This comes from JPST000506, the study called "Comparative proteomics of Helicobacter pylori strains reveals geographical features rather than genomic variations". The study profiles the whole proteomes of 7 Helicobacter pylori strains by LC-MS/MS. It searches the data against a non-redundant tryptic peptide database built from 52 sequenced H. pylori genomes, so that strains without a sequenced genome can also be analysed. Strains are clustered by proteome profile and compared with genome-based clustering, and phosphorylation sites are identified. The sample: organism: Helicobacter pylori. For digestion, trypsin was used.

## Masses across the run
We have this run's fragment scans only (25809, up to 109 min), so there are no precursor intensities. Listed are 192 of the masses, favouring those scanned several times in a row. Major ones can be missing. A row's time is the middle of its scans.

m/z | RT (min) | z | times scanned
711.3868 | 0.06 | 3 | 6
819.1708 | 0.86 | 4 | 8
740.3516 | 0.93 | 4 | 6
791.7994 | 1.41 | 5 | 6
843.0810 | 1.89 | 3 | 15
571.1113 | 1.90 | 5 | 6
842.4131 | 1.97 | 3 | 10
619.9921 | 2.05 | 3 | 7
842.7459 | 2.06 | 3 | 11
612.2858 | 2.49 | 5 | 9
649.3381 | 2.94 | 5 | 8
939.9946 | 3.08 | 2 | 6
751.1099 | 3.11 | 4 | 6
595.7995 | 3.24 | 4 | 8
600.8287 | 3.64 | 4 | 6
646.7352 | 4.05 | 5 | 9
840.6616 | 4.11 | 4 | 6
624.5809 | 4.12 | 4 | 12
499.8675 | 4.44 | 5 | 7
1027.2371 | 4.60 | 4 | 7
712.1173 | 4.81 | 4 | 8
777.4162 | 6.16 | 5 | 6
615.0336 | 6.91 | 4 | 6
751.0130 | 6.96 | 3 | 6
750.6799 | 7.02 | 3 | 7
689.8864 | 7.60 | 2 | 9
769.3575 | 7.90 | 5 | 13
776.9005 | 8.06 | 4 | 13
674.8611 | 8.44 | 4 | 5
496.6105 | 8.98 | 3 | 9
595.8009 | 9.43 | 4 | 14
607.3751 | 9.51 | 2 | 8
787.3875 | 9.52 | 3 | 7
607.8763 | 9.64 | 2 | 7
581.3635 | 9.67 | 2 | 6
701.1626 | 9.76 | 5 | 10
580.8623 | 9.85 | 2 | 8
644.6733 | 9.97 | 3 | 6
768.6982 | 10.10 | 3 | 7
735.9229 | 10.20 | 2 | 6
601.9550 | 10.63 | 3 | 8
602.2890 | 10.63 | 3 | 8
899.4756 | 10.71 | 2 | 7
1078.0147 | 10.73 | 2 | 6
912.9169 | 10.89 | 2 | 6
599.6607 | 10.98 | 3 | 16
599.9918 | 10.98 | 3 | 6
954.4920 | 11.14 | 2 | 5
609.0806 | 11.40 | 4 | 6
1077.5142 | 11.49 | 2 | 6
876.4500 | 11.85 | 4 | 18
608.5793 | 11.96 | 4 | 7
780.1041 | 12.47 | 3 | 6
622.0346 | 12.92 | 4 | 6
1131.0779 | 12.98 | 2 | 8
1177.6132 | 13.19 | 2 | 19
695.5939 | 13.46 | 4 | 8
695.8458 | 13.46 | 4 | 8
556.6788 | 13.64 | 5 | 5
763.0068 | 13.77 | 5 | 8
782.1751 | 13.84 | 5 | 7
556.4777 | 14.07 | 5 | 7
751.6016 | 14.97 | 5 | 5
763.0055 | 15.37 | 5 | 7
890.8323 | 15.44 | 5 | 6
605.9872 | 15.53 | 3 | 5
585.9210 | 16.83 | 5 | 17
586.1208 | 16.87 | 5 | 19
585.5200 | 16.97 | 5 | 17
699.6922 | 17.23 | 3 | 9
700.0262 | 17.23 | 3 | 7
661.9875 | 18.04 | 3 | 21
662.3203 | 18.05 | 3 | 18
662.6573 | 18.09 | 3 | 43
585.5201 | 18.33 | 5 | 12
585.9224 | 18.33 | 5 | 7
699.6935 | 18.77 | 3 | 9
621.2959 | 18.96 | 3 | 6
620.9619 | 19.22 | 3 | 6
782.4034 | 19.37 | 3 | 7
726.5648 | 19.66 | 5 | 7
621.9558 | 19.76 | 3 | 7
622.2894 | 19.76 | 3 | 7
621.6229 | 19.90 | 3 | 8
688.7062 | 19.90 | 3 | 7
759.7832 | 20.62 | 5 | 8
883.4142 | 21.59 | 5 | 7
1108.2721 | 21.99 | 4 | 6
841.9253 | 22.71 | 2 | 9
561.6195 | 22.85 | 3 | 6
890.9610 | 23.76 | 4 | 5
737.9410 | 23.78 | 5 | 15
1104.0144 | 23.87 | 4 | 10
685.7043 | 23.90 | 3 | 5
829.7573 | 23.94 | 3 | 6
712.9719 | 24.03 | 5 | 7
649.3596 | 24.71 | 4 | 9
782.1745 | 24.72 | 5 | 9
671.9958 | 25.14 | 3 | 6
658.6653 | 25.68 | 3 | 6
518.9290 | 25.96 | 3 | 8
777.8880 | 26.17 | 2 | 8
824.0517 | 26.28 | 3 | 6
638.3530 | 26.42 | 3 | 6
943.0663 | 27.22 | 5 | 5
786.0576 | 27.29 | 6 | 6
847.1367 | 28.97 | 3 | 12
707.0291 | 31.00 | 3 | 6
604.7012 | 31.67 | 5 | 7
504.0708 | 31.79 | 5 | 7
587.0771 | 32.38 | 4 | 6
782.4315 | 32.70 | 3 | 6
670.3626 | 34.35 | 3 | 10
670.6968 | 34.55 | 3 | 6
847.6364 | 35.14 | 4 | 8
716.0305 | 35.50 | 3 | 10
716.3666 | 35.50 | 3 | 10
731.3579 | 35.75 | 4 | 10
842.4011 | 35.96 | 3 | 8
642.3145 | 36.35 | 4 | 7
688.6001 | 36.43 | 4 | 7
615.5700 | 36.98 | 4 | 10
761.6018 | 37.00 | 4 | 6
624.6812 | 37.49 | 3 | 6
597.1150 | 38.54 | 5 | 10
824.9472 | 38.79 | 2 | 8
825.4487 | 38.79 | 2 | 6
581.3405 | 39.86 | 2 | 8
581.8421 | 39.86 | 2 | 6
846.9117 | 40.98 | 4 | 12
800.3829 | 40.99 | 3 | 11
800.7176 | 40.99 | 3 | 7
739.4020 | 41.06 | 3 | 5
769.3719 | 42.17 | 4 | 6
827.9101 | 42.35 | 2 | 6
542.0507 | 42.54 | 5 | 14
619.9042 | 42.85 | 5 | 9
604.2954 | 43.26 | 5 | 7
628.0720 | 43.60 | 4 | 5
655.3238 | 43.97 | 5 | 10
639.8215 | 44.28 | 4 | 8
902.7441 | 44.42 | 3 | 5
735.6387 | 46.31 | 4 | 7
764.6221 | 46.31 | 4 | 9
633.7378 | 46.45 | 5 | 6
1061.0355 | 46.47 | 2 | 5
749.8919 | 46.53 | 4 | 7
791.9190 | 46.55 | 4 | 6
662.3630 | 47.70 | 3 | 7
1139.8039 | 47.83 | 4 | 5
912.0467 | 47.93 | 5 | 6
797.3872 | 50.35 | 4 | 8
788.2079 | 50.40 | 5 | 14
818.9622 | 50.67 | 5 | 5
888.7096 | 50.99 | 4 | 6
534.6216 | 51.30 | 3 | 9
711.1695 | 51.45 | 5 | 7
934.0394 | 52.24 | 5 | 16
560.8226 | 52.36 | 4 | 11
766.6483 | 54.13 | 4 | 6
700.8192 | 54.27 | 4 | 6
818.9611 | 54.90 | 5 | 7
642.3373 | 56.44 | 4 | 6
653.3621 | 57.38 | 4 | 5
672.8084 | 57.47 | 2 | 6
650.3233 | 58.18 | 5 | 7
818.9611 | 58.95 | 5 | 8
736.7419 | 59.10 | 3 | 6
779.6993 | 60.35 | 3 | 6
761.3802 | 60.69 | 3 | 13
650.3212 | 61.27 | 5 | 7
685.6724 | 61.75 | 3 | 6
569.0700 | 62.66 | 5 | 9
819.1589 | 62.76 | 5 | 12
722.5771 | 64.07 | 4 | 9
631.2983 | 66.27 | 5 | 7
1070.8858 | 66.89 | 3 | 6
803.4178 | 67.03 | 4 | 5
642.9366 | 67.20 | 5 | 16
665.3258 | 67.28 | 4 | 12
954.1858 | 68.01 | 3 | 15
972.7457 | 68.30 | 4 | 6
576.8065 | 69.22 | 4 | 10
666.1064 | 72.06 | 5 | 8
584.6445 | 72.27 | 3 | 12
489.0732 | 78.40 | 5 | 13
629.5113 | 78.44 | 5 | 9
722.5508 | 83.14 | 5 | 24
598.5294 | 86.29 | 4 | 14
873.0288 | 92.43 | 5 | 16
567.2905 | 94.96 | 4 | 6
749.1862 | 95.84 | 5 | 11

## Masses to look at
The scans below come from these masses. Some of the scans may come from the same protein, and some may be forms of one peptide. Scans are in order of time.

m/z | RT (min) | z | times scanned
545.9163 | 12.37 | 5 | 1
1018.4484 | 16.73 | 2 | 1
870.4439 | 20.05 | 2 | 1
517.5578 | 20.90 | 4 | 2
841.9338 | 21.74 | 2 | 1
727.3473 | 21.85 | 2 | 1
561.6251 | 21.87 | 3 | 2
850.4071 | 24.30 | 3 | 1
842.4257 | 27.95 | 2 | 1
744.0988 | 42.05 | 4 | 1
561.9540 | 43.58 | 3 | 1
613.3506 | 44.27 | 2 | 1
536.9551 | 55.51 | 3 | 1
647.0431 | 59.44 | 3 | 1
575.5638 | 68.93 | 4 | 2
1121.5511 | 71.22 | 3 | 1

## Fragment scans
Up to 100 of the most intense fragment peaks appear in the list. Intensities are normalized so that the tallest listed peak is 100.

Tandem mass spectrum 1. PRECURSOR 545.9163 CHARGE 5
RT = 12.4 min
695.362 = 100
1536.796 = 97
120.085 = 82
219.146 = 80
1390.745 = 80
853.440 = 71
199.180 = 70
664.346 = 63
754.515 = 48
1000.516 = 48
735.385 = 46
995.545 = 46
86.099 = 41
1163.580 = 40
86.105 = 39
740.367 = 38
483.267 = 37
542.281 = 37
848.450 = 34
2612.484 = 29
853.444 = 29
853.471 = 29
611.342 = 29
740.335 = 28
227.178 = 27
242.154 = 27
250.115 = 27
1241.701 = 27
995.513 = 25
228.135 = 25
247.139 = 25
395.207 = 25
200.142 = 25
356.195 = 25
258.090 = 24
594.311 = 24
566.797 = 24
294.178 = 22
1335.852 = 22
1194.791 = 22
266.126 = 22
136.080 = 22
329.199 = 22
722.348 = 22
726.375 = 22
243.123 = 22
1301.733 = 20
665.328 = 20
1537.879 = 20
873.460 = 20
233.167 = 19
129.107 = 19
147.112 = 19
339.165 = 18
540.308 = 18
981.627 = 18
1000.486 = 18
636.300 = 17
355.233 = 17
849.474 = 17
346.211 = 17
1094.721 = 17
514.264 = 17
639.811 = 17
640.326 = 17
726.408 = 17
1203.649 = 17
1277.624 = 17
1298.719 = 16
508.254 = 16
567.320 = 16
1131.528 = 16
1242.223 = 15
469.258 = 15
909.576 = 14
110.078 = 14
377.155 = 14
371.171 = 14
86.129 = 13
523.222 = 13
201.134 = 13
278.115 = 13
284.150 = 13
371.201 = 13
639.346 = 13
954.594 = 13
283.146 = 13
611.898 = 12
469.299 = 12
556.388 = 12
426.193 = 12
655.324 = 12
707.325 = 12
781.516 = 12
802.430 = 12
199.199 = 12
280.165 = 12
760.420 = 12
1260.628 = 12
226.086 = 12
Peaks accounted for: y1 at 147.112, y3 at 346.211, y4 at 483.267, y6 at 740.367, y7 at 853.444, y8 at 1000.516, y9 at 1163.580, y10 at 1277.624, y15(3+) at 611.342, y22 at 2612.484, b2 at 227.178, b3 at 355.233, b11(2+) at 611.898, b12 at 1335.852, y6-H2O at 722.348, y21-NH3(2+) at 1241.701, a2 at 199.180, int(LQN) at 356.195, int(IEQH) at 508.254, int(EQHQ) at 523.222, Imm-L/I at 86.099
Proposed peptide: ILQNIAKLKSLIINYFIEQHQAK
Assignment confidence: near certain, 99%
Runners-up: none close
Protein: site-specific DNA-methyltransferase (adenine-specific) (RGC53_01915, A0AAW8XEM9)

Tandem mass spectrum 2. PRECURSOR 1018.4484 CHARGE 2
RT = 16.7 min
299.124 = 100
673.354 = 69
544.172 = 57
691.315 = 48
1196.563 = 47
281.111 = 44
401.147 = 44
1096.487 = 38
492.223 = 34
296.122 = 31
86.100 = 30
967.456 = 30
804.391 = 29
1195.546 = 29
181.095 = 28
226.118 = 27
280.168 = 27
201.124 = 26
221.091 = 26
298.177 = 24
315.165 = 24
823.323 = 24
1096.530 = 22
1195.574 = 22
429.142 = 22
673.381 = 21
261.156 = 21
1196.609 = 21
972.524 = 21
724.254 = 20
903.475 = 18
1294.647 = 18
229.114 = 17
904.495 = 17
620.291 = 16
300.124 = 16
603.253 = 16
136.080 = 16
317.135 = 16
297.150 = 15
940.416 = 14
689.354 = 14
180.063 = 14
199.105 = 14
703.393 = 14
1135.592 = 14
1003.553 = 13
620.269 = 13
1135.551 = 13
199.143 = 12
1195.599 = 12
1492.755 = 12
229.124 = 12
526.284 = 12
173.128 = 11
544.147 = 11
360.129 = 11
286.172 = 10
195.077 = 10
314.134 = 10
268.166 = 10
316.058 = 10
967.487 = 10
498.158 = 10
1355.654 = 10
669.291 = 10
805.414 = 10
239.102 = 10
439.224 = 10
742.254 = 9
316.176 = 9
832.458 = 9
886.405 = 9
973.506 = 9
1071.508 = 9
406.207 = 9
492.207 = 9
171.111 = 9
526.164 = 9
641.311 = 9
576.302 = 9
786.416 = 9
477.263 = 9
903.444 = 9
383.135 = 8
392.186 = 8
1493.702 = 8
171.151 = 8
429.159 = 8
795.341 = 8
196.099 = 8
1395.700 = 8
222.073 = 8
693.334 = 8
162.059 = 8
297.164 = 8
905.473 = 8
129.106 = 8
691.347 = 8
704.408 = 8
Peaks accounted for: y2 at 261.156, y4 at 492.223, y5 at 620.291, y6 at 691.315, y7 at 804.391, y8 at 967.456, y9 at 1096.530, y10 at 1195.574, y11 at 1294.647, y12 at 1395.700, y13 at 1492.755, b3 at 316.058, b4 at 429.142, b5 at 544.172, b9 at 940.416, y3-NH3 at 315.165, y5-NH3 at 603.253, y12-H2O(2+) at 689.354, b5-H2O at 526.164, b7-H2O at 724.254, b8-H2O at 823.323, a4 at 401.147, int(PTV-H2O) at 280.168, int(DPT-H2O) at 296.122, int(PTV) at 298.177, int(DPT) at 314.134, int(PTVVE) at 526.284
Proposed peptide: C[Pyro-carbamidomethyl]GDIDPTVVEYIAQC[Carbamidomethyl]ANK
Assignment confidence: likely, 70%
Runners-up: other [long shot, 30%]
Protein: Acetate kinase (ackA, Q9ZKU5), if the peptide is right

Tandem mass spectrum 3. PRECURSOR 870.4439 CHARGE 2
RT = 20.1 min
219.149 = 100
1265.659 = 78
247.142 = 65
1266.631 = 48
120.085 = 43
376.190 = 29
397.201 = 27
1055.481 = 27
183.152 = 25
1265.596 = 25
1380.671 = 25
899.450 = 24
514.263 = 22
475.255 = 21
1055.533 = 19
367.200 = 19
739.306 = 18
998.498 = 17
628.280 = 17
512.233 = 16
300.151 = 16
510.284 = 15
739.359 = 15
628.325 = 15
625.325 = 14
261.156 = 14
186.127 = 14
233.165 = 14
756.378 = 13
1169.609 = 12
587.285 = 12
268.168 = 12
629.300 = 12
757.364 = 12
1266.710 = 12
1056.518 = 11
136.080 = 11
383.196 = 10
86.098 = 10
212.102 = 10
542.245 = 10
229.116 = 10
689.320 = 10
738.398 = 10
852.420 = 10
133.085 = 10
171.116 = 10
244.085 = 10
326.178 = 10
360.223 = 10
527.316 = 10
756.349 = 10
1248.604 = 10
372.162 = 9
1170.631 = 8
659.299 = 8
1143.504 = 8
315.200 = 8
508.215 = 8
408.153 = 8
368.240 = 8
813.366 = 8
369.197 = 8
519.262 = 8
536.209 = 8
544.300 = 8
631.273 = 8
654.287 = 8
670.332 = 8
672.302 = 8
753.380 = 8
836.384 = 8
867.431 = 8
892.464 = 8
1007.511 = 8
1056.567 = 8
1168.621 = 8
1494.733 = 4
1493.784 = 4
Peaks accounted for: none made
Proposed peptide: unidentified

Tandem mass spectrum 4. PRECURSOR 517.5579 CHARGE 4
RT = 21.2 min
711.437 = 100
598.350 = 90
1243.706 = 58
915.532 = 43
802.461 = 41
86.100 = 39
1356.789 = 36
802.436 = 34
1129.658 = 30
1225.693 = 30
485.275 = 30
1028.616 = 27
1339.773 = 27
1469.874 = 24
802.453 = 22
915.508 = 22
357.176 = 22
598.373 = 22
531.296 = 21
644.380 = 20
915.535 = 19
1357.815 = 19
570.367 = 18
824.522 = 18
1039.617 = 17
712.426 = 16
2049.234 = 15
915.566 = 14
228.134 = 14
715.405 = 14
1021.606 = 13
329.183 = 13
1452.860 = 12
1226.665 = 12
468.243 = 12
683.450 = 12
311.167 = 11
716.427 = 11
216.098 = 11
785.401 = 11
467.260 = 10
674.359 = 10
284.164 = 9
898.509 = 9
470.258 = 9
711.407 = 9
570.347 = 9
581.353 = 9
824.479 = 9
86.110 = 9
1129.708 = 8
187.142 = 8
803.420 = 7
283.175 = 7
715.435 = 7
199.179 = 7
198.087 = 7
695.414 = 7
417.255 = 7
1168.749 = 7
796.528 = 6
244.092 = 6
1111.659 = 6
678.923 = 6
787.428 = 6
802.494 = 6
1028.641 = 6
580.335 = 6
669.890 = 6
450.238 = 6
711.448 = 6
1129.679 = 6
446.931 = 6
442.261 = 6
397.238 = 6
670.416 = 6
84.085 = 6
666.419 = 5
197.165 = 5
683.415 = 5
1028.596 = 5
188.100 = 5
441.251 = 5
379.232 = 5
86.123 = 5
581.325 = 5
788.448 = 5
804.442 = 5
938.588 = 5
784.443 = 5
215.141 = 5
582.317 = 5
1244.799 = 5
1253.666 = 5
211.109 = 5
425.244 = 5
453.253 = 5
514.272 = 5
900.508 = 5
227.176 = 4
Peaks accounted for: y3 at 417.255, y4 at 531.296, y5 at 644.380, y7 at 802.453, y8 at 915.535, y9 at 1028.616, y11 at 1243.706, y12 at 1356.789, y13 at 1469.874, b4 at 485.275, b5 at 598.350, b6 at 711.437, b7 at 824.522, b9 at 1039.617, b13(2+) at 712.426, y4-NH3 at 514.272, y7-H2O at 784.443, y8-NH3 at 898.509, y10-H2O at 1111.659, y11-H2O at 1225.693, y11-NH3 at 1226.665, y12-NH3 at 1339.773, y12-H2O(2+) at 669.890, y13-NH3 at 1452.860, b4-H2O at 467.260, b4-NH3 at 468.243, b5-H2O at 580.335, b5-NH3 at 581.325, b9-H2O at 1021.606, a7 at 796.528, int(NT-CO) at 188.100, int(NT-H2O) at 198.087, int(II-CO) at 199.179, int(NT) at 216.098, int(II) at 227.176, int(LN) at 228.134, int(NE) at 244.092, int(LNT-H2O) at 311.167, int(LNT) at 329.183, int(LNE) at 357.176, int(ILNT) at 442.261, int(LNEI) at 470.258
Proposed peptide: KLNEIILNTILSALNNRK
Assignment confidence: near certain, 99%
Runners-up: none close
Protein: Ferrochelatase (hemH, A0A2T6SMW8)

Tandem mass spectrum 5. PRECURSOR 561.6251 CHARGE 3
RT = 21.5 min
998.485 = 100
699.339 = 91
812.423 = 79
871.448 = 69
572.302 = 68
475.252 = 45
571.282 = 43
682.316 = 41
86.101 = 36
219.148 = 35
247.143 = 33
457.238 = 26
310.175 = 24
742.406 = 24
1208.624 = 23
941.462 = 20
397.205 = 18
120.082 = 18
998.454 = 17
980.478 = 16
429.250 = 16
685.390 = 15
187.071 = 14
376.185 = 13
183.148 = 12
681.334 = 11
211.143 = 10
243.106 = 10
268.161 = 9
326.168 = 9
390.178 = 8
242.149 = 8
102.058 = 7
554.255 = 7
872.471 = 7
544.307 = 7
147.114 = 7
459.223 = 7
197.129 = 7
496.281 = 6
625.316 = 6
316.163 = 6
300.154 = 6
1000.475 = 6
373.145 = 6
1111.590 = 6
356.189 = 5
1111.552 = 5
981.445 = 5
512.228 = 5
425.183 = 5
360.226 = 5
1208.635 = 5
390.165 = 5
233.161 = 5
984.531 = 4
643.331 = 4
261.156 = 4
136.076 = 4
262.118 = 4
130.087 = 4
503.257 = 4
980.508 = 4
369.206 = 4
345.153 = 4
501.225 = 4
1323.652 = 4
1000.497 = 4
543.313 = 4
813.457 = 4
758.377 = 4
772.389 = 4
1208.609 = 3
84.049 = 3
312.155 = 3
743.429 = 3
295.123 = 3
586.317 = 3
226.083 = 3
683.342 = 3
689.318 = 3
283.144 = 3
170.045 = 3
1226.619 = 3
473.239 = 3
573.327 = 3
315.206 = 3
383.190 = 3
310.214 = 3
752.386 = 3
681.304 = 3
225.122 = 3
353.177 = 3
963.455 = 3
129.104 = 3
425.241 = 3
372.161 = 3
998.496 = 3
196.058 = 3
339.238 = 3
Peaks accounted for: y1 at 147.114, y2 at 310.175, y3 at 457.238, y4 at 571.282, y5 at 699.339, y6 at 812.423, y7 at 941.462, y8 at 998.496, y9 at 1111.590, y10 at 1208.635, y11 at 1323.652, b2 at 247.143, b3 at 360.226, b4 at 475.252, b5 at 572.302, b6 at 685.390, b7 at 742.406, b8 at 871.448, b9 at 984.531, b11 at 1226.619, y1-NH3 at 130.087, y4-NH3 at 554.255, y5-NH3 at 682.316, y8-H2O at 980.478, y8-NH3 at 981.445, a2 at 219.148, a5 at 544.307, int(PL-CO) at 183.148, int(GE) at 187.071, int(PL) at 211.143, int(FL-CO) at 233.161, int(IQ) at 242.149, int(QN) at 243.106, int(FL) at 261.156, int(NF) at 262.118, int(PLG) at 268.161, int(LGE) at 300.154, int(LDP) at 326.168, int(IQN) at 356.189, int(FLD) at 376.185, int(DPLG) at 383.190, int(PLGE) at 397.205, int(FLDP) at 473.239, int(IQNF) at 503.257, Imm-F at 120.082, Imm-Y at 136.076
Proposed peptide: VFLDPLGEIQNFYK
Assignment confidence: near certain, 99%
Runners-up: none close
Protein: Adenylate kinase (adk, A0A439BQM5)

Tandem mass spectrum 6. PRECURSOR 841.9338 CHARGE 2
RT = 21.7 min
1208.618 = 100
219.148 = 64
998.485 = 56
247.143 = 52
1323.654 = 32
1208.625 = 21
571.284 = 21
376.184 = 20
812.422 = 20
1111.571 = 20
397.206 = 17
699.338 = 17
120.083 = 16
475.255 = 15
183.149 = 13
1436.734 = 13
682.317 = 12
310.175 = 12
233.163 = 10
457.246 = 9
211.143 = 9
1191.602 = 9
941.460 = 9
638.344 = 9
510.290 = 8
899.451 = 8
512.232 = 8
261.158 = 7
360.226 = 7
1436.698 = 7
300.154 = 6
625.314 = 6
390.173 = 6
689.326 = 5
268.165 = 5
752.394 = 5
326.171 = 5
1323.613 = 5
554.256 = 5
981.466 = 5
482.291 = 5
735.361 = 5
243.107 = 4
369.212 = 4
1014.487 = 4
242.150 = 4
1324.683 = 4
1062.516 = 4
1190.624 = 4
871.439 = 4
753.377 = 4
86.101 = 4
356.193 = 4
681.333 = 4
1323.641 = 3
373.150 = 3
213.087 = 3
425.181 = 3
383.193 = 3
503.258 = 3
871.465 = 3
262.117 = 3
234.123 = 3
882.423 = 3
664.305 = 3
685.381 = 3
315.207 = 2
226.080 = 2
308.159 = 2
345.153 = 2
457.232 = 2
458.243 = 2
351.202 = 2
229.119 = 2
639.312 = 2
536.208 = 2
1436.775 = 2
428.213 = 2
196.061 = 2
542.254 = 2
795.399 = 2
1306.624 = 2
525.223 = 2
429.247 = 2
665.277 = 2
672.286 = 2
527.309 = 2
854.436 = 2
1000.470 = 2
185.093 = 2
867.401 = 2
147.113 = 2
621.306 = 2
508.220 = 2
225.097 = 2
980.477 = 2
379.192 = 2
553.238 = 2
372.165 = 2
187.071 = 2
The same neutral mass as scan 5, in a different charge state and at about the same time. Recurring here: that scan's y4, y5, y6, y7, y8, y9, y10 and y11.
Peaks accounted for: y1 at 147.113, y2 at 310.175, y3 at 457.246, y4 at 571.284, y5 at 699.338, y6 at 812.422, y7 at 941.460, y8 at 998.485, y9 at 1111.571, y10 at 1208.625, y11 at 1323.654, y12 at 1436.734, b2 at 247.143, b3 at 360.226, b4 at 475.255, b6 at 685.381, b8 at 871.465, y4-NH3 at 554.256, y5-NH3 at 682.317, y6-NH3 at 795.399, y8-H2O at 980.477, y8-NH3 at 981.466, y10-H2O at 1190.624, y10-NH3 at 1191.602, y11-NH3 at 1306.624, a2 at 219.148, int(PL-CO) at 183.149, int(DP-CO) at 185.093, int(GE) at 187.071, int(PL) at 211.143, int(DP) at 213.087, int(LD) at 229.119, int(FL-CO) at 233.163, int(NF-CO) at 234.123, int(IQ) at 242.150, int(QN) at 243.107, int(FL) at 261.158, int(NF) at 262.117, int(PLG) at 268.165, int(LGE) at 300.154, int(LDP) at 326.171, int(IQN) at 356.193, int(FLD) at 376.184, int(DPLG) at 383.193, int(QNF) at 390.173, int(PLGE) at 397.206, int(NFY) at 425.181, int(GEIQ) at 428.213, int(IQNF) at 503.258, int(PLGEI) at 510.290, int(QNFY) at 553.238, int(PLGEIQ) at 638.344, Imm-F at 120.083
Proposed peptide: VFLDPLGEIQNFYK
Assignment confidence: near certain, 99%
Runners-up: none close
Protein: Adenylate kinase (adk, A0A439BQM5)

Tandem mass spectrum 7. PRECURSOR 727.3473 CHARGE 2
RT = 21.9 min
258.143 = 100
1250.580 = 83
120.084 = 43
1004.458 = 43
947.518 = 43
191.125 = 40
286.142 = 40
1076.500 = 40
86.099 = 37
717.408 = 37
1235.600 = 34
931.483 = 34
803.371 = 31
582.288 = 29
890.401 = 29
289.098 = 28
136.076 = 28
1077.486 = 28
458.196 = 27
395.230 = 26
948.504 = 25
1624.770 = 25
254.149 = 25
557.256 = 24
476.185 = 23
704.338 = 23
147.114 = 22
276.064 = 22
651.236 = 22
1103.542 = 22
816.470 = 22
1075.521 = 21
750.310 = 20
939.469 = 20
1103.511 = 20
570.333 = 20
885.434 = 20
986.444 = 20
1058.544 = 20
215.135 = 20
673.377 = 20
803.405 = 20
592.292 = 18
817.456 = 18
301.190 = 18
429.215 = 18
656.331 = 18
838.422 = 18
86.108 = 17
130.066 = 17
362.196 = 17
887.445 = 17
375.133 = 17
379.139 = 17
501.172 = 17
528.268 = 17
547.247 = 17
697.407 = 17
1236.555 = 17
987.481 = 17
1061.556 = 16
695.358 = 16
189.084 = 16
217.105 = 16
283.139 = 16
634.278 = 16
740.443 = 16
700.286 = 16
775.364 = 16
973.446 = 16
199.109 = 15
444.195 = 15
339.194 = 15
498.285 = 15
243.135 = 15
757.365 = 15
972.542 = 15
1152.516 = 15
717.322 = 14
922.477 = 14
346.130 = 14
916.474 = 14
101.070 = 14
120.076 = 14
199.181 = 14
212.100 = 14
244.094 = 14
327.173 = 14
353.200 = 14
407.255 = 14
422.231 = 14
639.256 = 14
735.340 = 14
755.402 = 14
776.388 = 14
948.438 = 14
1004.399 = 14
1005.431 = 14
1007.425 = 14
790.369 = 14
Peaks accounted for: y1 at 147.114, y4 at 570.333, y5 at 717.408, y6 at 816.470, y7 at 947.518, y9 at 1235.600, b3 at 379.139, y8-NH3 at 1058.544, Imm-L/I at 86.099, Imm-F at 120.084, Imm-Y at 136.076
Proposed peptide: AFC[Carbamidomethyl]QMVFYFLK
Assignment confidence: very likely, 90%
Runners-up: none close
Protein: site-specific DNA-methyltransferase (adenine-specific) (RGC53_01915, A0AAW8XEM9)

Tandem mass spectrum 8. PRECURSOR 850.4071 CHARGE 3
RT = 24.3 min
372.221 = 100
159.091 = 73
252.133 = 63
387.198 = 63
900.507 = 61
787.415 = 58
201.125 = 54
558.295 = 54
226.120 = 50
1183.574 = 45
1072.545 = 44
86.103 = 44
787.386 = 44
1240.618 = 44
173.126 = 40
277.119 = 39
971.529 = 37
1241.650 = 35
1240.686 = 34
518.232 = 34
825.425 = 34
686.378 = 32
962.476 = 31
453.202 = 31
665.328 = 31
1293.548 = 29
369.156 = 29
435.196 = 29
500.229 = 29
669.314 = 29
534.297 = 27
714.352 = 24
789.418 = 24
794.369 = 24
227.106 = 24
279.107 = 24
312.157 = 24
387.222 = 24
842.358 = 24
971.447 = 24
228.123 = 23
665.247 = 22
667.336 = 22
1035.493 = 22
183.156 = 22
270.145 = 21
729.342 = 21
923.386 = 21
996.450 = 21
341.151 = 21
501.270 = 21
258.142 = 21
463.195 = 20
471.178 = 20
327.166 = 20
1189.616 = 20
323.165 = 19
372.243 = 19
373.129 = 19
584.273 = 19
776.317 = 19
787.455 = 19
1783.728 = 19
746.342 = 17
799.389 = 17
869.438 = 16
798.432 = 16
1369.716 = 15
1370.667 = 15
Peaks accounted for: y3 at 372.221, y4 at 558.295, y6 at 787.415, y7 at 900.507, y8 at 971.529, y11 at 1240.686, y12 at 1369.716, b2 at 201.125, b3 at 387.198, y2-NH3 at 258.142, a2 at 173.126, int(PAT-H2O) at 252.133, int(PAT) at 270.145, int(TALT) at 387.222, Imm-W at 159.091
Proposed peptide: SLWM[Oxidation]FEEQIEPATALTQWPQK
Assignment confidence: very likely, 90%
Runners-up: none close
Protein: 4Fe-4S binding protein (porD, G5EAS0)

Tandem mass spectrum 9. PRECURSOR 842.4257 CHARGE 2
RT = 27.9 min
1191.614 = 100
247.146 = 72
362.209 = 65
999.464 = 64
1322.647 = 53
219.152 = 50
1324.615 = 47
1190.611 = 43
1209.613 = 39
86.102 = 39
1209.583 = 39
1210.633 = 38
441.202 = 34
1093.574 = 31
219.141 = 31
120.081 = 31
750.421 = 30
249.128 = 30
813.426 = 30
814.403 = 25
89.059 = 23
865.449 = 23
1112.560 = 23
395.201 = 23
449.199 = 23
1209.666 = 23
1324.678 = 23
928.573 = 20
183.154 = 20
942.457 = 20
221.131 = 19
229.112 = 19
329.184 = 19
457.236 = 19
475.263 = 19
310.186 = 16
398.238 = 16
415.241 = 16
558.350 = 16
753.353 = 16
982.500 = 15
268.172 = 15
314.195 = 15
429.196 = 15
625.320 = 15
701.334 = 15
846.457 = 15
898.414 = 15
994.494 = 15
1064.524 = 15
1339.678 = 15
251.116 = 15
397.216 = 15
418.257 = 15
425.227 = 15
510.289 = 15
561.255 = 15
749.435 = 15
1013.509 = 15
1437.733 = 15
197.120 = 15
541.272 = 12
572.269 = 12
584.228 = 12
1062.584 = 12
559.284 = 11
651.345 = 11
Compared with scan 5, the neutral mass is about 0.98 Da heavier. Recurring here: that scan's b2, b4 and y3. Shifted by that mass: that scan's y4 to 572.269, y6 to 813.426, y7 to 942.457, y8 to 999.464, y9 to 1112.560.
Peaks accounted for: y3 at 457.236, y4 at 572.269, y6 at 813.426, y7 at 942.457, y8 at 999.464, y9 at 1112.560, y10 at 1209.613, y12 at 1437.733, b2 at 247.146, b4 at 475.263, y10-H2O at 1191.614, a2 at 219.152, int(PLGEI) at 510.289, Imm-F at 120.081
Proposed peptide: VFLDPLGEIQN[Deamidated]FYK
Assignment confidence: near certain, 98%
Runners-up: none close
Protein: Adenylate kinase (adk, A0A439BQM5)

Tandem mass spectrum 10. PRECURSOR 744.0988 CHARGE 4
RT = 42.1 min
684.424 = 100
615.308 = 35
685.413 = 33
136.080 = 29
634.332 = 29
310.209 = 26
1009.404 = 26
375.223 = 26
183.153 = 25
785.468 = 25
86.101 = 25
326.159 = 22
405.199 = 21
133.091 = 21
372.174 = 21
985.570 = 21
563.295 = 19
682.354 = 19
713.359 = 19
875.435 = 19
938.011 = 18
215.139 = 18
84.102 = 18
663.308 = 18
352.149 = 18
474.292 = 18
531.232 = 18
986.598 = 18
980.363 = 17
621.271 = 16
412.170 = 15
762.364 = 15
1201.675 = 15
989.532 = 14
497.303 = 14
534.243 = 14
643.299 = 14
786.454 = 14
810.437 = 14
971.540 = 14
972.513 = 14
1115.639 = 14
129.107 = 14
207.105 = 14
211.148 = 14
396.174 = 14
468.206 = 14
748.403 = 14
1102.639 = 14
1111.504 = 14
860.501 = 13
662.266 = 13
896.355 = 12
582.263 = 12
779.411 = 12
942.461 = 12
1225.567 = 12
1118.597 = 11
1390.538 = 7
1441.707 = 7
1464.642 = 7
Peaks accounted for: y3 at 375.223, y4 at 474.292, y6 at 684.424, y7 at 785.468, y11 at 1201.675, b10-H2O at 1111.504
Proposed peptide: EGSFYTPSFITSYMC[Carbamidomethyl]SESITPIVLDK as its M+1 isotope
Assignment confidence: toss-up, 60%
Runners-up: other [toss-up, 40%]
Protein: site-specific DNA-methyltransferase (adenine-specific) (RGC53_01915, A0AAW8XEM9), if the peptide is right

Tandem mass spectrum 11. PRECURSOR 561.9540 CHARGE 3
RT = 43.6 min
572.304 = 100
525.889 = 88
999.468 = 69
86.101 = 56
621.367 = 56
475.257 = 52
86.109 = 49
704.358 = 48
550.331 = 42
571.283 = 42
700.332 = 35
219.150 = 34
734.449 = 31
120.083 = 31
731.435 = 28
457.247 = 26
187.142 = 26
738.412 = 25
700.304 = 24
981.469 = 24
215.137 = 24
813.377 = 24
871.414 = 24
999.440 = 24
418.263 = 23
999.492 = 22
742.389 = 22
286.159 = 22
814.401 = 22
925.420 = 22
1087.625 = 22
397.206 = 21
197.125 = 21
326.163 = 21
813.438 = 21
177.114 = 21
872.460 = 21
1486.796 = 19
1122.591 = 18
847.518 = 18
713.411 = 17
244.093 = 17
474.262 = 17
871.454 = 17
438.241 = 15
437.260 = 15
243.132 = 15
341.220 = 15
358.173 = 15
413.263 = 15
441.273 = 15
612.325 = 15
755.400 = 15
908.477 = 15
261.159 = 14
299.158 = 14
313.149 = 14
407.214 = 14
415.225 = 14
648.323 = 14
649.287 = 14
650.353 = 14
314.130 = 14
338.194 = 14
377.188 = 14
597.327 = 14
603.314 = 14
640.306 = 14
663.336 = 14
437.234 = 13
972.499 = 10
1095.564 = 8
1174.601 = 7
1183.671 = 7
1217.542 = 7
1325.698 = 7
Same neutral mass as scan 9, at another charge, but 16 min later. A modification may sit on another residue here, which would move the fragments between the two sites. Shared peaks include that scan's b4, y3 and y8.
Peaks accounted for: y3 at 457.247, y4 at 571.283, y5 at 700.332, y6(2+) at 407.214, y8 at 999.468, b4 at 475.257, b5 at 572.304, b8 at 871.454, y7-NH3 at 925.420, y8-H2O at 981.469, b10-H2O at 1095.564, a2 at 219.150, int(PLGE) at 397.206, Imm-F at 120.083
Proposed peptide: VFLDPLGEIQ[Deamidated]NFYK
Assignment confidence: very likely, 90%
Runners-up: VFLDPLGEIQN[Deamidated]FYK [long shot, 5%]
The peaks do not settle the modification site.
Protein: Adenylate kinase (adk, A0A439BQM5)

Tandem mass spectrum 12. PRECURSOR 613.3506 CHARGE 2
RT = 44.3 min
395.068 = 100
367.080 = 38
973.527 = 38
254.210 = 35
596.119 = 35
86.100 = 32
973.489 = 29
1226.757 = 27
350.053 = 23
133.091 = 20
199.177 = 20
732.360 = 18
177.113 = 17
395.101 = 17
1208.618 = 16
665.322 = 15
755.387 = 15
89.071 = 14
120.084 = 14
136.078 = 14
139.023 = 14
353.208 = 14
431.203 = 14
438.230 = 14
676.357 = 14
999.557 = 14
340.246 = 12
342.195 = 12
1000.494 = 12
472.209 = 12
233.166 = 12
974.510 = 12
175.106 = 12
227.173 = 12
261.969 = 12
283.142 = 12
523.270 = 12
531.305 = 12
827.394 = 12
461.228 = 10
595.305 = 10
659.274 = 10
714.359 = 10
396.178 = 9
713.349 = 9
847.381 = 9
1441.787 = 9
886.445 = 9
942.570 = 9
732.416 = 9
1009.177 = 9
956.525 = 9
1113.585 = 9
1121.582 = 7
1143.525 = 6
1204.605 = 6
Peaks accounted for: none made
Proposed peptide: unknown

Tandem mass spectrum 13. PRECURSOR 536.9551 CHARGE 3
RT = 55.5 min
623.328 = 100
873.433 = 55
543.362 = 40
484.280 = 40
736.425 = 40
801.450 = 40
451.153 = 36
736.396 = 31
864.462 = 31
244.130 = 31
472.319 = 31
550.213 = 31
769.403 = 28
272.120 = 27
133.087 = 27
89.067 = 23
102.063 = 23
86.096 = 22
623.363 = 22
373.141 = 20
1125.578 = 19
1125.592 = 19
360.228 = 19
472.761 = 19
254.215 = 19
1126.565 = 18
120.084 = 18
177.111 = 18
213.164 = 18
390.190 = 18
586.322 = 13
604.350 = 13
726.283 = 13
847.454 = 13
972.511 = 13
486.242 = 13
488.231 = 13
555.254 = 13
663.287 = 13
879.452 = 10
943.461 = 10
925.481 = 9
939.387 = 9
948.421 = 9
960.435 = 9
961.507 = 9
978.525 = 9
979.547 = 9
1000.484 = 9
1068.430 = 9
Peaks accounted for: y5 at 623.328, y6 at 736.425, y8 at 978.525, y9 at 1125.592, b3 at 272.120, b5 at 484.280, b8 at 873.433, y7-NH3 at 847.454, y8-NH3 at 961.507, a3 at 244.130, int(LVF) at 360.228, Imm-L/I at 86.096, Imm-F at 120.084
Proposed peptide: DGVLVFNQISEFLK
Assignment confidence: very likely, 90%
Runners-up: none close
Protein: site-specific DNA-methyltransferase (adenine-specific) (mod, A0A7G1HPC3)

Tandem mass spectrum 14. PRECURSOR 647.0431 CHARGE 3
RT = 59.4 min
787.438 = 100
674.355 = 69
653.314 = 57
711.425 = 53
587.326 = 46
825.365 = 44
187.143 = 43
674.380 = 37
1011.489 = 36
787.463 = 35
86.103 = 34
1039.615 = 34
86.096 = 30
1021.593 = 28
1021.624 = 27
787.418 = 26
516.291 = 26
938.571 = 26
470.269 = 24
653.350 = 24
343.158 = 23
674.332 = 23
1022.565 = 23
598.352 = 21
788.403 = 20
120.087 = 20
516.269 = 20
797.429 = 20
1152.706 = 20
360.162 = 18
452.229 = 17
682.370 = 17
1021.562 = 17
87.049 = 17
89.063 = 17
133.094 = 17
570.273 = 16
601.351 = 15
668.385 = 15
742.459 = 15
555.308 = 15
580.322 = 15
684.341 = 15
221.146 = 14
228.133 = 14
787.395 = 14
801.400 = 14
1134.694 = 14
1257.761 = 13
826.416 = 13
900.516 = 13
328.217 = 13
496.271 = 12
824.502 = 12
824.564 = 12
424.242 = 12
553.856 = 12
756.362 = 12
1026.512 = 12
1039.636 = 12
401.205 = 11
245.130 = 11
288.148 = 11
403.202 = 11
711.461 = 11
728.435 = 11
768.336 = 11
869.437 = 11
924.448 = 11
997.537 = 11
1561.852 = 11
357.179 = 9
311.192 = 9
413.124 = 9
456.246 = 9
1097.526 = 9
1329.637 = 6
Relative to scan 4, the neutral mass is about 128.10 Da lighter. Recurring here: that scan's b5 and b9. Shifted by that mass: scan 4's y4 to 403.202 (y3 here), y5 to 516.291 (y4 here), y7 to 674.355 (y6 here), y8 to 787.438 (y7 here), y9 to 900.516 (y8 here).
Peaks accounted for: y3 at 403.202, y4 at 516.291, y5 at 587.326, y6 at 674.355, y7 at 787.438, y8 at 900.516, b5 at 598.352, b8 at 938.571, b9 at 1039.615, b10 at 1152.706, b9-H2O at 1021.593, b10-H2O at 1134.694, b12-NH3(2+) at 668.385, int(LNE) at 357.179, Imm-L/I at 86.096
Proposed peptide: KLNEIILNTILSALNNR
Assignment confidence: near certain, 99%
Runners-up: none close
Protein: Ferrochelatase (hemH, A0A2T6SMW8)

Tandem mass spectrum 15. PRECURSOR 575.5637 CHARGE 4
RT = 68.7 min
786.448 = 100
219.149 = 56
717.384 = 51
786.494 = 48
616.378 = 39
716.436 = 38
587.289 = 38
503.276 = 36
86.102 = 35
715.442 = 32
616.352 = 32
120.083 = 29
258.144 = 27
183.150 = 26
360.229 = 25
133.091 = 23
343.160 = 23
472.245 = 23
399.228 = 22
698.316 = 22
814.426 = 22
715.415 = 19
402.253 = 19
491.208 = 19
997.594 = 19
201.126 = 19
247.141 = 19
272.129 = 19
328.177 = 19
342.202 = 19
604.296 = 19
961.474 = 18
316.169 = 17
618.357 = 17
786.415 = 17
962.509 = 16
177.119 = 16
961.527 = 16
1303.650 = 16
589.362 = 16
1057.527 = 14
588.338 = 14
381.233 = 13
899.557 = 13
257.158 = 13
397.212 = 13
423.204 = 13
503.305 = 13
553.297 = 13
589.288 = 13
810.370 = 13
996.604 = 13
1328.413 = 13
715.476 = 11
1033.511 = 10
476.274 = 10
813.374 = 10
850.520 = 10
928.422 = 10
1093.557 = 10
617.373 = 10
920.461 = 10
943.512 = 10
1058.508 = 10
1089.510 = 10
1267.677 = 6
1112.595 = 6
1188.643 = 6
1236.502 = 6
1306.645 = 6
Peaks accounted for: y4 at 503.276, y5 at 616.378, y6 at 715.442, y8 at 899.557, y9 at 996.604, b2 at 247.141, b3 at 360.229, b5 at 588.338, b6 at 717.384, b7 at 814.426, b11 at 1188.643, b12 at 1303.650, y2-NH3 at 258.144, y18-H2O(2+) at 961.527, a2 at 219.149, int(LLD) at 342.202, int(AGVD) at 343.160, Imm-F at 120.083
Proposed peptide: FVLLDEPFAGVDPIAVIDIQK
Assignment confidence: near certain, 99%
Runners-up: none close
Protein: ABC transporter (AA977_03325, A0A1A9HF88)

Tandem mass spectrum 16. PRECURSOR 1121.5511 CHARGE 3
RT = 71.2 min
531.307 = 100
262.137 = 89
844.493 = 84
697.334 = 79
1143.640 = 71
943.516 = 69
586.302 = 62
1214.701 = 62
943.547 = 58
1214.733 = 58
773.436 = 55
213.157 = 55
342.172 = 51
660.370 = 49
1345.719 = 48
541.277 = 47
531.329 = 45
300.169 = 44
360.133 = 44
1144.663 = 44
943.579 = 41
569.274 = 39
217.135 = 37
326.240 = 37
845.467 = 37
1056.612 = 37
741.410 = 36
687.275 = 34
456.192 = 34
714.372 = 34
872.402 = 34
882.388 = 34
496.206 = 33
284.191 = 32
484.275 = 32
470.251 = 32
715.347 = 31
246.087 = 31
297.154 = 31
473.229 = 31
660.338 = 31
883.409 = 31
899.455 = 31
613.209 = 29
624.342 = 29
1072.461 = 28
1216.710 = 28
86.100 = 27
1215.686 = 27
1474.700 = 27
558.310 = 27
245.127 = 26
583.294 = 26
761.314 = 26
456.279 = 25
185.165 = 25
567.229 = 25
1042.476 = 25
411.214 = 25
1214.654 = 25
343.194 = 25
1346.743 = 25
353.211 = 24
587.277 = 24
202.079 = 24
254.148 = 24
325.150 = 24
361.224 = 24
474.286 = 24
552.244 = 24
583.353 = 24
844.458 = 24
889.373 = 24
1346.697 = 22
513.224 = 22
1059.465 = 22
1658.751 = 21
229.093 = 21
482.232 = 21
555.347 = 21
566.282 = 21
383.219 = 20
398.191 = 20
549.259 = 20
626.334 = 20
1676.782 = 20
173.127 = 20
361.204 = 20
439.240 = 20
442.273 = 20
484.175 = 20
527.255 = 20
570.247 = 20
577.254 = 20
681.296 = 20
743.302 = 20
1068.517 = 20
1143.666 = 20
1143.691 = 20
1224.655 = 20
Peaks accounted for: y2 at 262.137, y3 at 361.204, y4 at 474.286, y5 at 531.307, y7 at 773.436, y8 at 844.493, y9 at 943.547, y10 at 1056.612, y11 at 1143.666, y12 at 1214.701, y13 at 1345.719, y16(2+) at 844.458, b2 at 245.127, b5 at 586.302, b6 at 714.372, b8 at 899.455, b9 at 1059.465, b13 at 1474.700, y3-H2O at 343.194, y4-H2O at 456.279, b4-NH3 at 456.192, b5-NH3 at 569.274, b6-NH3 at 697.334, b15-NH3 at 1658.751, a2 at 217.135, int(MNN) at 360.133
Proposed peptide: LMNNLQGQC[Carbamidomethyl]TSNINSITQMASIVALEGLVDK
Assignment confidence: near certain, 99%
Runners-up: none close
Protein: a variant or close relative of Aminotransferase (HPATCC43504_00870, A0AAD1DEH0)

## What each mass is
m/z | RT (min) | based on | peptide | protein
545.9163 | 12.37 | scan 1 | ILQNIAKLKSLIINYFIEQHQAK | site-specific DNA-methyltransferase (adenine-specific) (A0AAW8XEM9)
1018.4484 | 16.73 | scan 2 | C[Pyro-carbamidomethyl]GDIDPTVVEYIAQC[Carbamidomethyl]ANK (uncertain) | ackA, if the peptide is right
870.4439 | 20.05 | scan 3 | unknown | -
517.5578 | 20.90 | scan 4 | KLNEIILNTILSALNNRK | hemH
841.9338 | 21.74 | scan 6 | VFLDPLGEIQNFYK | adk
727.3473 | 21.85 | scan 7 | AFC[Carbamidomethyl]QMVFYFLK | site-specific DNA-methyltransferase (adenine-specific) (A0AAW8XEM9)
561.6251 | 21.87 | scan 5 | VFLDPLGEIQNFYK | adk
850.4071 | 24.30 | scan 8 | SLWM[Oxidation]FEEQIEPATALTQWPQK | porD
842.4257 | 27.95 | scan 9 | VFLDPLGEIQN[Deamidated]FYK | adk
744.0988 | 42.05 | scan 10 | EGSFYTPSFITSYMC[Carbamidomethyl]SESITPIVLDK as its M+1 isotope (uncertain) | site-specific DNA-methyltransferase (adenine-specific) (A0AAW8XEM9), if the peptide is right
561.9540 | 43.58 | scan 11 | VFLDPLGEIQ[Deamidated]NFYK (site uncertain) | adk
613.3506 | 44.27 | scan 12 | unknown | -
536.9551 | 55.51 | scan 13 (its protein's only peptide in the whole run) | DGVLVFNQISEFLK | mod (rests on one peptide)
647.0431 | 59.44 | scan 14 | KLNEIILNTILSALNNR | hemH
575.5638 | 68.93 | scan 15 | FVLLDEPFAGVDPIAVIDIQK | ABC transporter (A0A1A9HF88)
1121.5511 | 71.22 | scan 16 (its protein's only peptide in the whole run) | LMNNLQGQC[Carbamidomethyl]TSNINSITQMASIVALEGLVDK | a variant or close relative of Aminotransferase (A0AAD1DEH0) (rests on one peptide)

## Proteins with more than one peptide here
- Scans 1 and 7: 2 peptides of site-specific DNA-methyltransferase (adenine-specific) (RGC53_01915, A0AAW8XEM9). These scans cover residues 107-117 and 699-721 of its 1271 residues. Scan 10 may belong here too.
- Scans 4 and 14: 2 peptides of Ferrochelatase (hemH, A0A2T6SMW8). These scans cover residues 179-196 of its 335 residues.